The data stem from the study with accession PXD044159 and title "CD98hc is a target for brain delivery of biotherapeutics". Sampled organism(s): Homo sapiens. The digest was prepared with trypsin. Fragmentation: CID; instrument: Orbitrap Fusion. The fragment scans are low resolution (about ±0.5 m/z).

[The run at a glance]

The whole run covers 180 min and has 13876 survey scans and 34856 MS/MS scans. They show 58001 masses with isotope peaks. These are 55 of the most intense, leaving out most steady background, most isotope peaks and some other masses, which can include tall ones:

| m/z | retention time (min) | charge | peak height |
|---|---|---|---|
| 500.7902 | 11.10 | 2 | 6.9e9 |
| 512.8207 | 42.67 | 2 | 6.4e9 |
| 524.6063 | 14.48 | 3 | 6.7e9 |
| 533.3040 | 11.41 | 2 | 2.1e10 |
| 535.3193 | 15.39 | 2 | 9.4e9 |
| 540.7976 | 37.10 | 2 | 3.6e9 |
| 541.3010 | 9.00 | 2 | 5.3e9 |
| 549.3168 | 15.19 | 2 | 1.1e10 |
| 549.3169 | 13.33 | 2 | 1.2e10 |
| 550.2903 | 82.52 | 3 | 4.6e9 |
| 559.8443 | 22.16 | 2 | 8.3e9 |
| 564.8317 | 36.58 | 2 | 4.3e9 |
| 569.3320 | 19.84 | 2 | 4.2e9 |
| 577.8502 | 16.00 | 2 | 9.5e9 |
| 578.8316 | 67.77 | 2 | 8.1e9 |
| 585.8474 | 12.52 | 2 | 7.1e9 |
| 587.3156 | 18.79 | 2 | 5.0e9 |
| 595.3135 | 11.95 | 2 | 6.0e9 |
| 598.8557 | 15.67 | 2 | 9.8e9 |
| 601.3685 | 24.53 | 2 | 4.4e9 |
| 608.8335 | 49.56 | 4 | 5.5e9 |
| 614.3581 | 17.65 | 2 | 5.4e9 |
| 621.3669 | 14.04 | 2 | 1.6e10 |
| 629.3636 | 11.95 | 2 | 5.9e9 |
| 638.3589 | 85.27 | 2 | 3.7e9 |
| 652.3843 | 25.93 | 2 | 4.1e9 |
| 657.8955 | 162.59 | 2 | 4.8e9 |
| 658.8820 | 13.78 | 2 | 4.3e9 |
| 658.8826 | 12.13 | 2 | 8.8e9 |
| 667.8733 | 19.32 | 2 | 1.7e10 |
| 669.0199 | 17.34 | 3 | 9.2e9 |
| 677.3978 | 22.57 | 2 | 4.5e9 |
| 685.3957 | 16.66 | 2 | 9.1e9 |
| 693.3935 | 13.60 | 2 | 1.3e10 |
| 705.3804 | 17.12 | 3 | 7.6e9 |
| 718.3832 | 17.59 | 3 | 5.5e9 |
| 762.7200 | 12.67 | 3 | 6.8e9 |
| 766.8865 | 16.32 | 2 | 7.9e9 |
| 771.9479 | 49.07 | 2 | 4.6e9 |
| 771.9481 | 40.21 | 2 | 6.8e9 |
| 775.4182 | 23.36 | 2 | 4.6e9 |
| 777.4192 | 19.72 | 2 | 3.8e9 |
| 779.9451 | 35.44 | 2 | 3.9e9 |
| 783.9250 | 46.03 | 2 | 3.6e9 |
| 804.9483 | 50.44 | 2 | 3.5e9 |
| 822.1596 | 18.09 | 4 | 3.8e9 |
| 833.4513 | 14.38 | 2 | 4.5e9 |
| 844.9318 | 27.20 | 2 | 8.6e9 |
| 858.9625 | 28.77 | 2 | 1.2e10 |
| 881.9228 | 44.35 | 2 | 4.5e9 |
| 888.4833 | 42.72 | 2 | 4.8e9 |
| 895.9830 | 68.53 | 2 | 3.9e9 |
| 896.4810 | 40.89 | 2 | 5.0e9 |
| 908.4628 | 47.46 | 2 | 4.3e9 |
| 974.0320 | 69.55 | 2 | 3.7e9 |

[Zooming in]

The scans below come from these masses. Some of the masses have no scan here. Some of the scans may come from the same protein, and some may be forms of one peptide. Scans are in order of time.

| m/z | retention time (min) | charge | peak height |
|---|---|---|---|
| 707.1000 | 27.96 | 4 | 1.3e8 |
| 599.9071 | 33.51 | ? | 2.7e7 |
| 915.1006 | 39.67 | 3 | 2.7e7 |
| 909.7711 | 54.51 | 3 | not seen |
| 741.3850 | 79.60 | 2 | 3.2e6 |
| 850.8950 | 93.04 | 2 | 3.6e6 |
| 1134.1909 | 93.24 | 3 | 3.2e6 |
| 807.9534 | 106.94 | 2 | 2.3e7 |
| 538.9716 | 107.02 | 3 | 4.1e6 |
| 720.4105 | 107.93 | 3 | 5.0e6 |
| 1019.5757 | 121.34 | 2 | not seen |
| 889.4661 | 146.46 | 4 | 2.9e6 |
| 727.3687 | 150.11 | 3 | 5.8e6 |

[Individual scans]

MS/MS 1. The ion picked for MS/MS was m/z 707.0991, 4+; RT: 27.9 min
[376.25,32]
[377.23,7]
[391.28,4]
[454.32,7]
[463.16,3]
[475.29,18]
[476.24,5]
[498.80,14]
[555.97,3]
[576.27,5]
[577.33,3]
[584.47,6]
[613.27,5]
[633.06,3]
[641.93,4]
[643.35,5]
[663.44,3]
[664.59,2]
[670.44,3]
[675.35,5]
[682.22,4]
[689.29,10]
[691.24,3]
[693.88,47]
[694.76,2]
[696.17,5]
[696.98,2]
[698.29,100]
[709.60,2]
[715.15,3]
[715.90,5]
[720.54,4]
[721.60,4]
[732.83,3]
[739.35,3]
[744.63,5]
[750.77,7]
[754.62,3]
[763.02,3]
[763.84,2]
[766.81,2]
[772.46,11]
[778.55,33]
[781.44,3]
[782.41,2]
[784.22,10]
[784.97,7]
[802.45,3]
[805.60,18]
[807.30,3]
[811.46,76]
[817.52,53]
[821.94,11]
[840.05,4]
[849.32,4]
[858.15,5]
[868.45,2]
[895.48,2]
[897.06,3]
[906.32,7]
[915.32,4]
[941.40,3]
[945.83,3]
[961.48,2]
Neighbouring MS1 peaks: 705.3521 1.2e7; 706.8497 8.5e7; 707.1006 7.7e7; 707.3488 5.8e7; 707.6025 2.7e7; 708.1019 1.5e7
Labelled peaks:
y1+	376.25
y1+ isotope	377.23
y2+	475.29
y2+ isotope	476.24
b9++	498.80
y3+	576.27
b4+	613.27
y4+	663.44
y5+	720.54
b15-H2O++	778.55
b6+	781.44
b6+ isotope	782.41
b16-H2O++	821.94
b7+	868.45
Top hit: [TMT6plex]-APNTPASGANGDGSM[Oxidation]SQTQSGSTVK[TMT6plex] selected as M+1
How sure: very low
Could also be: [TMT6plex]-APNTPASGANGDGSM[Oxidation]SQ[Deamidated]TQSGSTVK[TMT6plex], very low; [TMT6plex]-APNTPASGAN[Deamidated]GDGSM[Oxidation]SQTQSGSTVK[TMT6plex], very low
Protein: Protease 1 (P15636, Achromobacter lyticus), a common contaminant

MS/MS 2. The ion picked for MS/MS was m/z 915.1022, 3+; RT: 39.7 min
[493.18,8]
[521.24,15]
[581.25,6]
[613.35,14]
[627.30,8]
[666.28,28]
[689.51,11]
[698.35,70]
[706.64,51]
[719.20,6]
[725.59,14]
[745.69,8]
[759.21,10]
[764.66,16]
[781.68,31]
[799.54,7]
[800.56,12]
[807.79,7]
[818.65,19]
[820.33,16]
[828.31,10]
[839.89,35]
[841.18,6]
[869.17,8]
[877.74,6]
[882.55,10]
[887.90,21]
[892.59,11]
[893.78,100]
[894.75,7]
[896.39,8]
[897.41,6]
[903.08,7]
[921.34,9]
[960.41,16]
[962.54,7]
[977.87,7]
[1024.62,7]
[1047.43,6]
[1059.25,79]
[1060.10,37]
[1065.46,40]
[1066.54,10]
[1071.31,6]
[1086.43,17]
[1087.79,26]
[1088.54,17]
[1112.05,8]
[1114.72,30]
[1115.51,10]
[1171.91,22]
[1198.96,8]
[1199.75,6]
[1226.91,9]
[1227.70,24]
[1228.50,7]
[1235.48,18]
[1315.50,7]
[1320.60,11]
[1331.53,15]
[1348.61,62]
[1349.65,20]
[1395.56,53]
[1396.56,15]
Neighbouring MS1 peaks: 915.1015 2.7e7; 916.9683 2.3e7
Labelled peaks:
a3+	493.18
b3+	521.24
y11++	613.35
y6+	627.30
y13-H2O++	689.51
y13++	698.35
b6+	820.33
b15++	828.31
y16++	839.89
b16++	892.59
b7+	921.34
y9+	960.41
y19++	962.54
b9-H2O+	1047.43
b19++	1059.25
b9+	1065.46
b9+ isotope	1066.54
b20++	1087.79
y22++	1112.05
b11+	1235.48
b12+	1348.61
b12+ isotope	1349.65
y13+	1395.56
y13+ isotope	1396.56
Top hit: [TMT6plex]-SGFP[Oxidation]GETGSP[Oxidation]GIP[Oxidation]GHQGEM[Oxidation]GPLGQR
How sure: medium
Protein: Collagen alpha-3(IV) chain (COL4A3, Q01955), if the peptide is right

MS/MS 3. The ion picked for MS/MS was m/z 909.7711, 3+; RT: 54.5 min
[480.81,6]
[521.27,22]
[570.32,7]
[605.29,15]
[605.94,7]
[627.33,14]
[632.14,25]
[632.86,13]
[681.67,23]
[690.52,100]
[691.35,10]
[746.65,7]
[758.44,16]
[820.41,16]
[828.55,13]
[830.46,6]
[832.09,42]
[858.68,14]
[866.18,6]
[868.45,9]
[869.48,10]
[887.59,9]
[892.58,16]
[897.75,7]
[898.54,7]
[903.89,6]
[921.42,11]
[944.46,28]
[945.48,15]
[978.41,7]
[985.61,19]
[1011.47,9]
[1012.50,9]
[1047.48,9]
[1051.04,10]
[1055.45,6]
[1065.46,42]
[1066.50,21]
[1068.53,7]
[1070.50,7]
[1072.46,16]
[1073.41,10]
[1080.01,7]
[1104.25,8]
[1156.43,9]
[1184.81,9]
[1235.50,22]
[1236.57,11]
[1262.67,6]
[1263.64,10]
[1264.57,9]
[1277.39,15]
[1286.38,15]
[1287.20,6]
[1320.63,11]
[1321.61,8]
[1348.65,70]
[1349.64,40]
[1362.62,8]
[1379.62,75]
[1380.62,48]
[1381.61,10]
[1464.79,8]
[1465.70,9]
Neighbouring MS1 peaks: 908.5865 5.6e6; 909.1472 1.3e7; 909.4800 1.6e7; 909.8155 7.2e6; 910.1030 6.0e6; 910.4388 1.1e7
Labelled peaks:
b3+	521.27
y5+	570.32
y11++	605.29
y6+	627.33
y13++	690.52
y7+	758.44
b6+	820.41
b15++	828.55
y16++	832.09
y8-H2O+	869.48
b16++	892.58
b7+	921.42
y9+	944.46
y9+ isotope	945.48
b8+	978.41
b18++	985.61
y21++ or b9-H2O+	1047.48
b19++	1051.04
y10-NH3+	1055.45
b9+	1065.46
b9+ isotope	1066.50
b20-H2O++	1070.50
y10+	1072.46
y10+ isotope	1073.41
y22++	1104.25
b22++	1184.81
b11+	1235.50
b11+ isotope	1236.57
b24++	1277.39
b12+	1348.65
b12+ isotope	1349.64
y13-NH3+	1362.62
y13+	1379.62
y13+ isotope	1380.62
Top hit: [TMT6plex]-SGFP[Oxidation]GETGSP[Oxidation]GIP[Oxidation]GHQGEMGPLGQR
How sure: medium
Protein: Collagen alpha-3(IV) chain (COL4A3, Q01955), if the peptide is right

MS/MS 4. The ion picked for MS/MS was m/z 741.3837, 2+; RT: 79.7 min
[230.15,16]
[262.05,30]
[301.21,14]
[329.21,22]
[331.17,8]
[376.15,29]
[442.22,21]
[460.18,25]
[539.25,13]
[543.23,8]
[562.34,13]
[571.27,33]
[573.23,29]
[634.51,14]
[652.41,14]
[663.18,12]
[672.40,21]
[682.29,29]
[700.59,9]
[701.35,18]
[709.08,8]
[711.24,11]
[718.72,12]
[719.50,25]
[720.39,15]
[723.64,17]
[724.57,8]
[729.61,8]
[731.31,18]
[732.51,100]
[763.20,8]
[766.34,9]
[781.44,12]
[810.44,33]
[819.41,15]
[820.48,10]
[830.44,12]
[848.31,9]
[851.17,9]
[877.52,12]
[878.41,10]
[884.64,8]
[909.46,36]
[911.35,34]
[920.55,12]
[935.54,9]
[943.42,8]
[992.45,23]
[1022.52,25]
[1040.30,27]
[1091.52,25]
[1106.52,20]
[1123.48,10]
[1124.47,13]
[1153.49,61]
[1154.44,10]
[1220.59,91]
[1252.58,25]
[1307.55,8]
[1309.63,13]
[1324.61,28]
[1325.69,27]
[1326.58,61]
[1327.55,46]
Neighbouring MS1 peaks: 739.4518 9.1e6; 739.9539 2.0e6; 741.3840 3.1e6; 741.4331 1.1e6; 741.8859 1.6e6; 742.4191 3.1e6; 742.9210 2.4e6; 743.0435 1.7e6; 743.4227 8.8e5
Labelled peaks:
y2+	262.05
a1+	301.21
b1+	329.21
y6++	376.15
b2+	442.22
a3+	543.23
b3+	571.27
b4+	731.31
precursor-H2O++	732.51
y7+	911.35
b6+	992.45
y8+	1040.30
b7+	1091.52
y9+	1153.49
y9+ isotope	1154.44
b8+	1220.59
b9+	1307.55
Top hit: [TMT6plex]-VIEC[Carbamidomethyl]FNVESR
How sure: high
Protein: Rho guanine nucleotide exchange factor 10 (ARHGEF10, O15013)

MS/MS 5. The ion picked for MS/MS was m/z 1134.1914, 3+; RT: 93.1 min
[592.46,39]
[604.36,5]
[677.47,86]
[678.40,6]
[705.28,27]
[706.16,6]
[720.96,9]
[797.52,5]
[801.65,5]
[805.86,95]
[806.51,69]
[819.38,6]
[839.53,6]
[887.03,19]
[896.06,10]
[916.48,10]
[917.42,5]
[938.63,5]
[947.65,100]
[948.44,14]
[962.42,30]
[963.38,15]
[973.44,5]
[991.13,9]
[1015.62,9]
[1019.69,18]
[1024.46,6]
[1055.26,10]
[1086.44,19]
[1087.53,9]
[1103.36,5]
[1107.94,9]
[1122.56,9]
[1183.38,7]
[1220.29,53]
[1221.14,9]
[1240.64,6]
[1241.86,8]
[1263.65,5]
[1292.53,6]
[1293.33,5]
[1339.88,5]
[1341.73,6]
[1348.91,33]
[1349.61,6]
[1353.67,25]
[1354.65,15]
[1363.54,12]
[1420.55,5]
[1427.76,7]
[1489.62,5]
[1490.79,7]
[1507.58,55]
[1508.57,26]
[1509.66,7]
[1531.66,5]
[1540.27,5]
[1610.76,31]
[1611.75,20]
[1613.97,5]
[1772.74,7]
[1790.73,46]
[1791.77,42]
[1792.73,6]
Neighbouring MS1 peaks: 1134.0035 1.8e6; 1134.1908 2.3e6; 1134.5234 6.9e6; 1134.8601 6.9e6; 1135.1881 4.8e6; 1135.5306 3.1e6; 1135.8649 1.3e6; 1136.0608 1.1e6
Labelled peaks:
y11++	592.46
b4+	604.36
y13++	677.47
b5+	705.28
b5+ isotope	706.16
y14++	720.96
y16++	805.86
y7+	819.38
b16++	839.53
b17-H2O++	887.03
b17++	896.06
y8+	916.48
y8+ isotope	917.42
y19++	947.65
b8+	962.42
b8+ isotope	963.38
y9+	973.44
y20++	991.13
b20-H2O++	1015.62
y21++	1019.69
b20++	1024.46
y22++	1055.26
y10+	1086.44
y10+ isotope	1087.53
y25++	1220.29
y12+	1240.64
y26++	1263.65
b11+	1292.53
y28++	1348.91
y13+	1353.67
y13+ isotope	1354.65
b12+	1363.54
b13+	1420.55
y30++	1427.76
b14-H2O+	1489.62
b30++	1490.79
b14+	1507.58
b14+ isotope	1508.57
b31++	1540.27
y16+	1610.76
y16+ isotope	1611.75
b17-H2O+	1772.74
b17+	1790.73
b17+ isotope	1791.77
Top hit: [TMT6plex]-DAMGTP[Oxidation]GSP[Oxidation]GC[Carbamidomethyl]AGSP[Oxidation]GLP[Oxidation]GSP[Oxidation]GPP[Oxidation]GPP[Oxidation]GDIVFR
How sure: medium
Protein: Collagen alpha-3(IV) chain (COL4A3, Q01955), if the peptide is right

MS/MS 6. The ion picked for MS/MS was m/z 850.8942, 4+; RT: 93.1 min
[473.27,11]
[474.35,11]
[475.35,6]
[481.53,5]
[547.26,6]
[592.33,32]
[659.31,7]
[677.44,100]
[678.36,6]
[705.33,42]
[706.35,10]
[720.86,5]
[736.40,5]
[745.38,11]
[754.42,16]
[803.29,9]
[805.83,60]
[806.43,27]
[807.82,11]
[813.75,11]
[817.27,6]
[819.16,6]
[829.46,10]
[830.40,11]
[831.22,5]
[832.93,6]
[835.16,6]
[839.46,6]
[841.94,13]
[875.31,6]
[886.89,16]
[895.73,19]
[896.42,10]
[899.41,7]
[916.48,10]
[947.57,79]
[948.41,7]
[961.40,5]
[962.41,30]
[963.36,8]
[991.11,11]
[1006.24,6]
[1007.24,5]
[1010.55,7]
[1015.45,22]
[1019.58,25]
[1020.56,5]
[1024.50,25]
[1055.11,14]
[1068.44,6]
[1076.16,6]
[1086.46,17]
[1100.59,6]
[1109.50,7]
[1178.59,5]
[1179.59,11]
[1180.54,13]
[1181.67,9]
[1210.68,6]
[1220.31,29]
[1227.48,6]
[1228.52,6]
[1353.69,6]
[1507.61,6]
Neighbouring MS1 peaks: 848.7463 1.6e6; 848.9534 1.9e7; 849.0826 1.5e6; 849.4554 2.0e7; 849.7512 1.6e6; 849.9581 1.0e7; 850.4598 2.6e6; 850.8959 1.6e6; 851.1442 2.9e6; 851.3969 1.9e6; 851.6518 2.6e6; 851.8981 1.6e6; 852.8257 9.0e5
Labelled peaks:
b3+	547.26
y11++	592.33
y13++	677.44
b5+	705.33
y14++	720.86
b14++	754.42
y16++	805.83
b16-H2O++	830.40
b16++	839.46
b7+	875.31
b17-H2O++	886.89
b17++	895.73
y8-NH3+	899.41
y8+	916.48
y19++	947.57
b8+	962.41
b8+ isotope	963.36
y20++	991.11
y21-H2O++	1010.55
b20-H2O++	1015.45
y21++	1019.58
b20++	1024.50
y22++	1055.11
y10-H2O+	1068.44
y10+	1086.46
b22-H2O++	1100.59
b22++	1109.50
y25++	1220.31
y13+	1353.69
b14+	1507.61
Top hit: [TMT6plex]-DAMGTP[Oxidation]GSP[Oxidation]GC[Carbamidomethyl]AGSP[Oxidation]GLP[Oxidation]GSP[Oxidation]GPP[Oxidation]GPP[Oxidation]GDIVFR
How sure: very low
Protein: Collagen alpha-3(IV) chain (COL4A3, Q01955), if the peptide is right

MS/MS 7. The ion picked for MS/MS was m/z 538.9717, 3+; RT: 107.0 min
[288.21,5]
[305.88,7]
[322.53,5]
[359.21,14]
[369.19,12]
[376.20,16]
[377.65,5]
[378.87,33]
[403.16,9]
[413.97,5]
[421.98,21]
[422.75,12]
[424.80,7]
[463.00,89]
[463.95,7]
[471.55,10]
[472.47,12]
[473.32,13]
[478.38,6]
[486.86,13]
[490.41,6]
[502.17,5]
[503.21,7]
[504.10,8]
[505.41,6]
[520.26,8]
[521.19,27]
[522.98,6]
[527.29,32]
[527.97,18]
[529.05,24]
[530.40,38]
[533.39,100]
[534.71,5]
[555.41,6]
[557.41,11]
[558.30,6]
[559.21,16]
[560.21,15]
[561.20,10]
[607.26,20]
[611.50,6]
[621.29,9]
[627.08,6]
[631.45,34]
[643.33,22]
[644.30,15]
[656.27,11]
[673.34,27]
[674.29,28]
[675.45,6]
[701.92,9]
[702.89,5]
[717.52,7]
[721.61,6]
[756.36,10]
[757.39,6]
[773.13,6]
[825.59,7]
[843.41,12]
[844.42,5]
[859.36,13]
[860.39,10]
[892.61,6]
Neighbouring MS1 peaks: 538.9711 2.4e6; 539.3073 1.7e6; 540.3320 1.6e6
Labelled peaks:
y2+	288.21
b5++	378.87
y3+	403.16
b7-H2O++	463.00
y9++	486.86
b8++	529.05
b3+	530.40
precursor-H2O+++	533.39
b9++	557.41
y5+	559.21
y11++ or b10++	607.26
b4+	643.33
y6+	673.34
b5+	756.36
b5+ isotope	757.39
b6+	843.41
b6+ isotope	844.42
y8+	859.36
Top hit: [TMT6plex]-GDQILSVNGVDLR
How sure: high
Protein: Disks large homolog 4 (DLG4, P78352)

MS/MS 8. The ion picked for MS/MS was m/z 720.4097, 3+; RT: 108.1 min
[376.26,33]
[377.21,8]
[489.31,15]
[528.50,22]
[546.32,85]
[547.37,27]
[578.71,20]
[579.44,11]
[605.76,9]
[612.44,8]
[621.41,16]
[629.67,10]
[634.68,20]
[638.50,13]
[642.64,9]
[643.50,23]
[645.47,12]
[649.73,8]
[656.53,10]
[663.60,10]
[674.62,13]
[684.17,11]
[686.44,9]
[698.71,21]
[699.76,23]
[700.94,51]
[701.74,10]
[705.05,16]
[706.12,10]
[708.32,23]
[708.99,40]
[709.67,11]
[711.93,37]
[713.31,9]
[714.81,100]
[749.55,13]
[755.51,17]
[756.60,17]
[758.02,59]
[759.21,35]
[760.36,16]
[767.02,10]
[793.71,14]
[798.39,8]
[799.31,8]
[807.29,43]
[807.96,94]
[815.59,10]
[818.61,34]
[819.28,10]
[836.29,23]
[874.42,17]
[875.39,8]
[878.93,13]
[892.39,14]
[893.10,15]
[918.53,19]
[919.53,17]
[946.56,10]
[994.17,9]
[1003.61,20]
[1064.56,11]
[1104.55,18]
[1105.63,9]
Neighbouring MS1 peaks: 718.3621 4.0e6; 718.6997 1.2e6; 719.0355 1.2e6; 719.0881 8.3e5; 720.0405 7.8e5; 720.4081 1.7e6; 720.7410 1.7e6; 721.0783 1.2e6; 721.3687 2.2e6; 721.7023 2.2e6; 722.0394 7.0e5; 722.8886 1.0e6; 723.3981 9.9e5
Labelled peaks:
y1+	376.26
y1+ isotope	377.21
y2+	489.31
b7++	528.50
y3+	546.32
y3+ isotope	547.37
b8++	578.71
y9++	621.41
b9++	643.50
y4+	645.47
b5+	755.51
b11++	758.02
b12++	807.29
y6+	874.42
y6+ isotope	875.39
b6+	918.53
y7+	1003.61
y8+	1104.55
y8+ isotope	1105.63
Top hit: [TMT6plex]-EGLLLYHTENN[Deamidated]VGLK[TMT6plex]
How sure: low
Could also be: [TMT6plex]-EGLLLYHTEN[Deamidated]NVGLK[TMT6plex], low
The peaks do not settle the modification site.
Protein: Tetraspanin-9 (TSPAN9, O75954)

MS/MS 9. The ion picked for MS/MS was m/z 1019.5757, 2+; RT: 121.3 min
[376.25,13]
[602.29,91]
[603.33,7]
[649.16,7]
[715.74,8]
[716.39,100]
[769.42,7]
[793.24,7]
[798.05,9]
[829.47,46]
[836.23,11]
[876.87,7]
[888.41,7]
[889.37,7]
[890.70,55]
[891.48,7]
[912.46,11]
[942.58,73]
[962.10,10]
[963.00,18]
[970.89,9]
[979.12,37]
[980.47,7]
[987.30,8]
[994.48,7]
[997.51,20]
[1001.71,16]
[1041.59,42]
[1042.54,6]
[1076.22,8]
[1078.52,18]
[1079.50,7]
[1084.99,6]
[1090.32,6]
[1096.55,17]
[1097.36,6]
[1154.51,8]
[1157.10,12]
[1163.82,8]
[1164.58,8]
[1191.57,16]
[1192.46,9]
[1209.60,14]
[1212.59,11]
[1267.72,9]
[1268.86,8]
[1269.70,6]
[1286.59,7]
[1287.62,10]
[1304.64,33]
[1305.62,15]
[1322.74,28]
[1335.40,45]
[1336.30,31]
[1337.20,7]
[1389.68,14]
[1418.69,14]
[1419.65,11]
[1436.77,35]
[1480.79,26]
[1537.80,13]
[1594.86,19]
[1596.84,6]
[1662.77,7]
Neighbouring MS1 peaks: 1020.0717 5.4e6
Labelled peaks:
y1+	376.25
y3+	602.29
y3+ isotope	603.33
y4+	716.39
y12++	769.42
y13++	798.05
y5+	829.47
y15++	876.87
y16++	912.46
y6+	942.58
b11-NH3+	980.47
b11+	997.51
y7+	1041.59
y7+ isotope	1042.54
b12-H2O+	1078.52
b12+	1096.55
b12+ isotope	1097.36
b13-H2O+	1191.57
b13-H2O+ isotope	1192.46
b13+	1209.60
b14-H2O+	1304.64
b14-H2O+ isotope	1305.62
b14+	1322.74
b15-H2O+	1418.69
b15-H2O+ isotope	1419.65
b15+	1436.77
y11+	1480.79
y12+	1537.80
y13+	1594.86
b17+	1662.77
Top hit: TLASAGGPDNLVLLNPEK[TMT6plex]
How sure: high
Protein: Alpha-adducin (ADD1, P35611)

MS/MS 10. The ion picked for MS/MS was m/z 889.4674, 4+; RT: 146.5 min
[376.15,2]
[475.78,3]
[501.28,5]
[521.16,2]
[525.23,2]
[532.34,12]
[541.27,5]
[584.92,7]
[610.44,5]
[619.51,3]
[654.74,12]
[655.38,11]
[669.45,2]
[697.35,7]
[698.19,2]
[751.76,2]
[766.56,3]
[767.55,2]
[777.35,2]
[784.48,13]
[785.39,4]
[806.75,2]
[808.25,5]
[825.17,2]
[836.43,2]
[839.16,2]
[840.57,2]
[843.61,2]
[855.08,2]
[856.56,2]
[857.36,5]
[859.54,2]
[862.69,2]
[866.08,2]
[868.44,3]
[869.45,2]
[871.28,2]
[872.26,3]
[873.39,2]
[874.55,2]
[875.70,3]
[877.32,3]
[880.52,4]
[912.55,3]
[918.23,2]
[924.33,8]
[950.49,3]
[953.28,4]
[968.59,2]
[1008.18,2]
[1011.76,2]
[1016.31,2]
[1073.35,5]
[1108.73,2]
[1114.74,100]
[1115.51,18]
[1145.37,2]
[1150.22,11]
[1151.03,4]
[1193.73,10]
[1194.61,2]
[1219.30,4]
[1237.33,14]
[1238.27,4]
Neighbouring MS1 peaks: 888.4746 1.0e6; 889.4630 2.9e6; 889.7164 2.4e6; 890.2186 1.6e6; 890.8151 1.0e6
Labelled peaks:
b3+	501.28
b5+	697.35
b5+ isotope	698.19
b6+	784.48
b6+ isotope	785.39
y26+++ or b17++	924.33
b8-H2O+	950.49
y20++	1114.74
y21++ or b21-H2O++	1150.22
y22++	1193.73
y23++ or y11+	1237.33
Top hit: [TMT6plex]-SALPVSPSISSAPVPVEIENLPQSPGTDQHDR selected as M+1
How sure: fairly high
Protein: Band 4.1-like protein 5 (EPB41L5, Q9HCM4)

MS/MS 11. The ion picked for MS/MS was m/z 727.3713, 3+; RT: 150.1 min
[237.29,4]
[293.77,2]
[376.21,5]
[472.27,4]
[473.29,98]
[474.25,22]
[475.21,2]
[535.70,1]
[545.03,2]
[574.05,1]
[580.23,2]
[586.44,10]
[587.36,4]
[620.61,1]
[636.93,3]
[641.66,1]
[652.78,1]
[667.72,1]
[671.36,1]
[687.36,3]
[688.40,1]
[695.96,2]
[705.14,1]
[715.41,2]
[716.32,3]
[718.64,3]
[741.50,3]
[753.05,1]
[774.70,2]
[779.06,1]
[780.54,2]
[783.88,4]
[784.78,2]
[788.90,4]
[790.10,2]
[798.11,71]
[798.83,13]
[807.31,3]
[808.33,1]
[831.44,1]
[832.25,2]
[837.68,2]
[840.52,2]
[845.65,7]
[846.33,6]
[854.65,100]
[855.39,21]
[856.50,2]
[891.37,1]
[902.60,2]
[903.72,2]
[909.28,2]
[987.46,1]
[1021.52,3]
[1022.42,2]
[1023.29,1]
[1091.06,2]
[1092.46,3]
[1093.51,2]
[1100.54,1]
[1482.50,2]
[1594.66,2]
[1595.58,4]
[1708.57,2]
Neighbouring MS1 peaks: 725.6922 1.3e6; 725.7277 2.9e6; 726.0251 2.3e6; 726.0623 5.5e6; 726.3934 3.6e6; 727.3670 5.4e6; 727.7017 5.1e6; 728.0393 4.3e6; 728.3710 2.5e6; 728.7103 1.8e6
Labelled peaks:
y2++	237.29
y2+	473.29
y2+ isotope	474.25
y7++	545.03
y8++	580.23
y3+	586.44
y3+ isotope	587.36
y9++	636.93
y10++	687.36
b13++	741.50
b14-H2O++	788.90
b14++	798.11
b7+	807.31
b7+ isotope	808.33
b15++	854.65
b9+	1021.52
b9+ isotope	1022.42
b10+	1092.46
b10+ isotope	1093.51
b14+	1594.66
Top hit: FLDGNEMTLADC[Carbamidomethyl]NLLPK[TMT6plex]
How sure: high
Protein: Chloride intracellular channel protein 4 (CLIC4, Q9Y696)

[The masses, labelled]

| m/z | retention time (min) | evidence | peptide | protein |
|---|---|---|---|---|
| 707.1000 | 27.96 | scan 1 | [TMT6plex]-APNTPASGANGDGSM[Oxidation]SQTQSGSTVK[TMT6plex] selected as M+1 (modification uncertain) | Protease 1 (P15636) of Achromobacter lyticus, a contaminant |
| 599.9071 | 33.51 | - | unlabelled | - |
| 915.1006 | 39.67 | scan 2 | [TMT6plex]-SGFP[Oxidation]GETGSP[Oxidation]GIP[Oxidation]GHQGEM[Oxidation]GPLGQR (uncertain) | COL4A3, if the peptide is right |
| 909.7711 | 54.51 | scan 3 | [TMT6plex]-SGFP[Oxidation]GETGSP[Oxidation]GIP[Oxidation]GHQGEMGPLGQR (uncertain) | COL4A3, if the peptide is right |
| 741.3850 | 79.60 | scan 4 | [TMT6plex]-VIEC[Carbamidomethyl]FNVESR | ARHGEF10 |
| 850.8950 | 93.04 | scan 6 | [TMT6plex]-DAMGTP[Oxidation]GSP[Oxidation]GC[Carbamidomethyl]AGSP[Oxidation]GLP[Oxidation]GSP[Oxidation]GPP[Oxidation]GPP[Oxidation]GDIVFR (only a guess) | COL4A3, if the peptide is right |
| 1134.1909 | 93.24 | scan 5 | [TMT6plex]-DAMGTP[Oxidation]GSP[Oxidation]GC[Carbamidomethyl]AGSP[Oxidation]GLP[Oxidation]GSP[Oxidation]GPP[Oxidation]GPP[Oxidation]GDIVFR (uncertain) | COL4A3, if the peptide is right |
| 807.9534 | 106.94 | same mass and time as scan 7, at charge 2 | [TMT6plex]-GDQILSVNGVDLR | DLG4 |
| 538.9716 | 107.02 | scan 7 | [TMT6plex]-GDQILSVNGVDLR | DLG4 |
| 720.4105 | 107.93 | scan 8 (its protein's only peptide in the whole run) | [TMT6plex]-EGLLLYHTENN[Deamidated]VGLK[TMT6plex] (site uncertain) | TSPAN9 (rests on one peptide) |
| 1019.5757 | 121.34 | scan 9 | TLASAGGPDNLVLLNPEK[TMT6plex] | ADD1 |
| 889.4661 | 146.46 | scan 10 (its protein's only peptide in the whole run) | [TMT6plex]-SALPVSPSISSAPVPVEIENLPQSPGTDQHDR selected as M+1 | EPB41L5 (rests on one peptide) |
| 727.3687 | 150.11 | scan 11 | FLDGNEMTLADC[Carbamidomethyl]NLLPK[TMT6plex] | CLIC4 |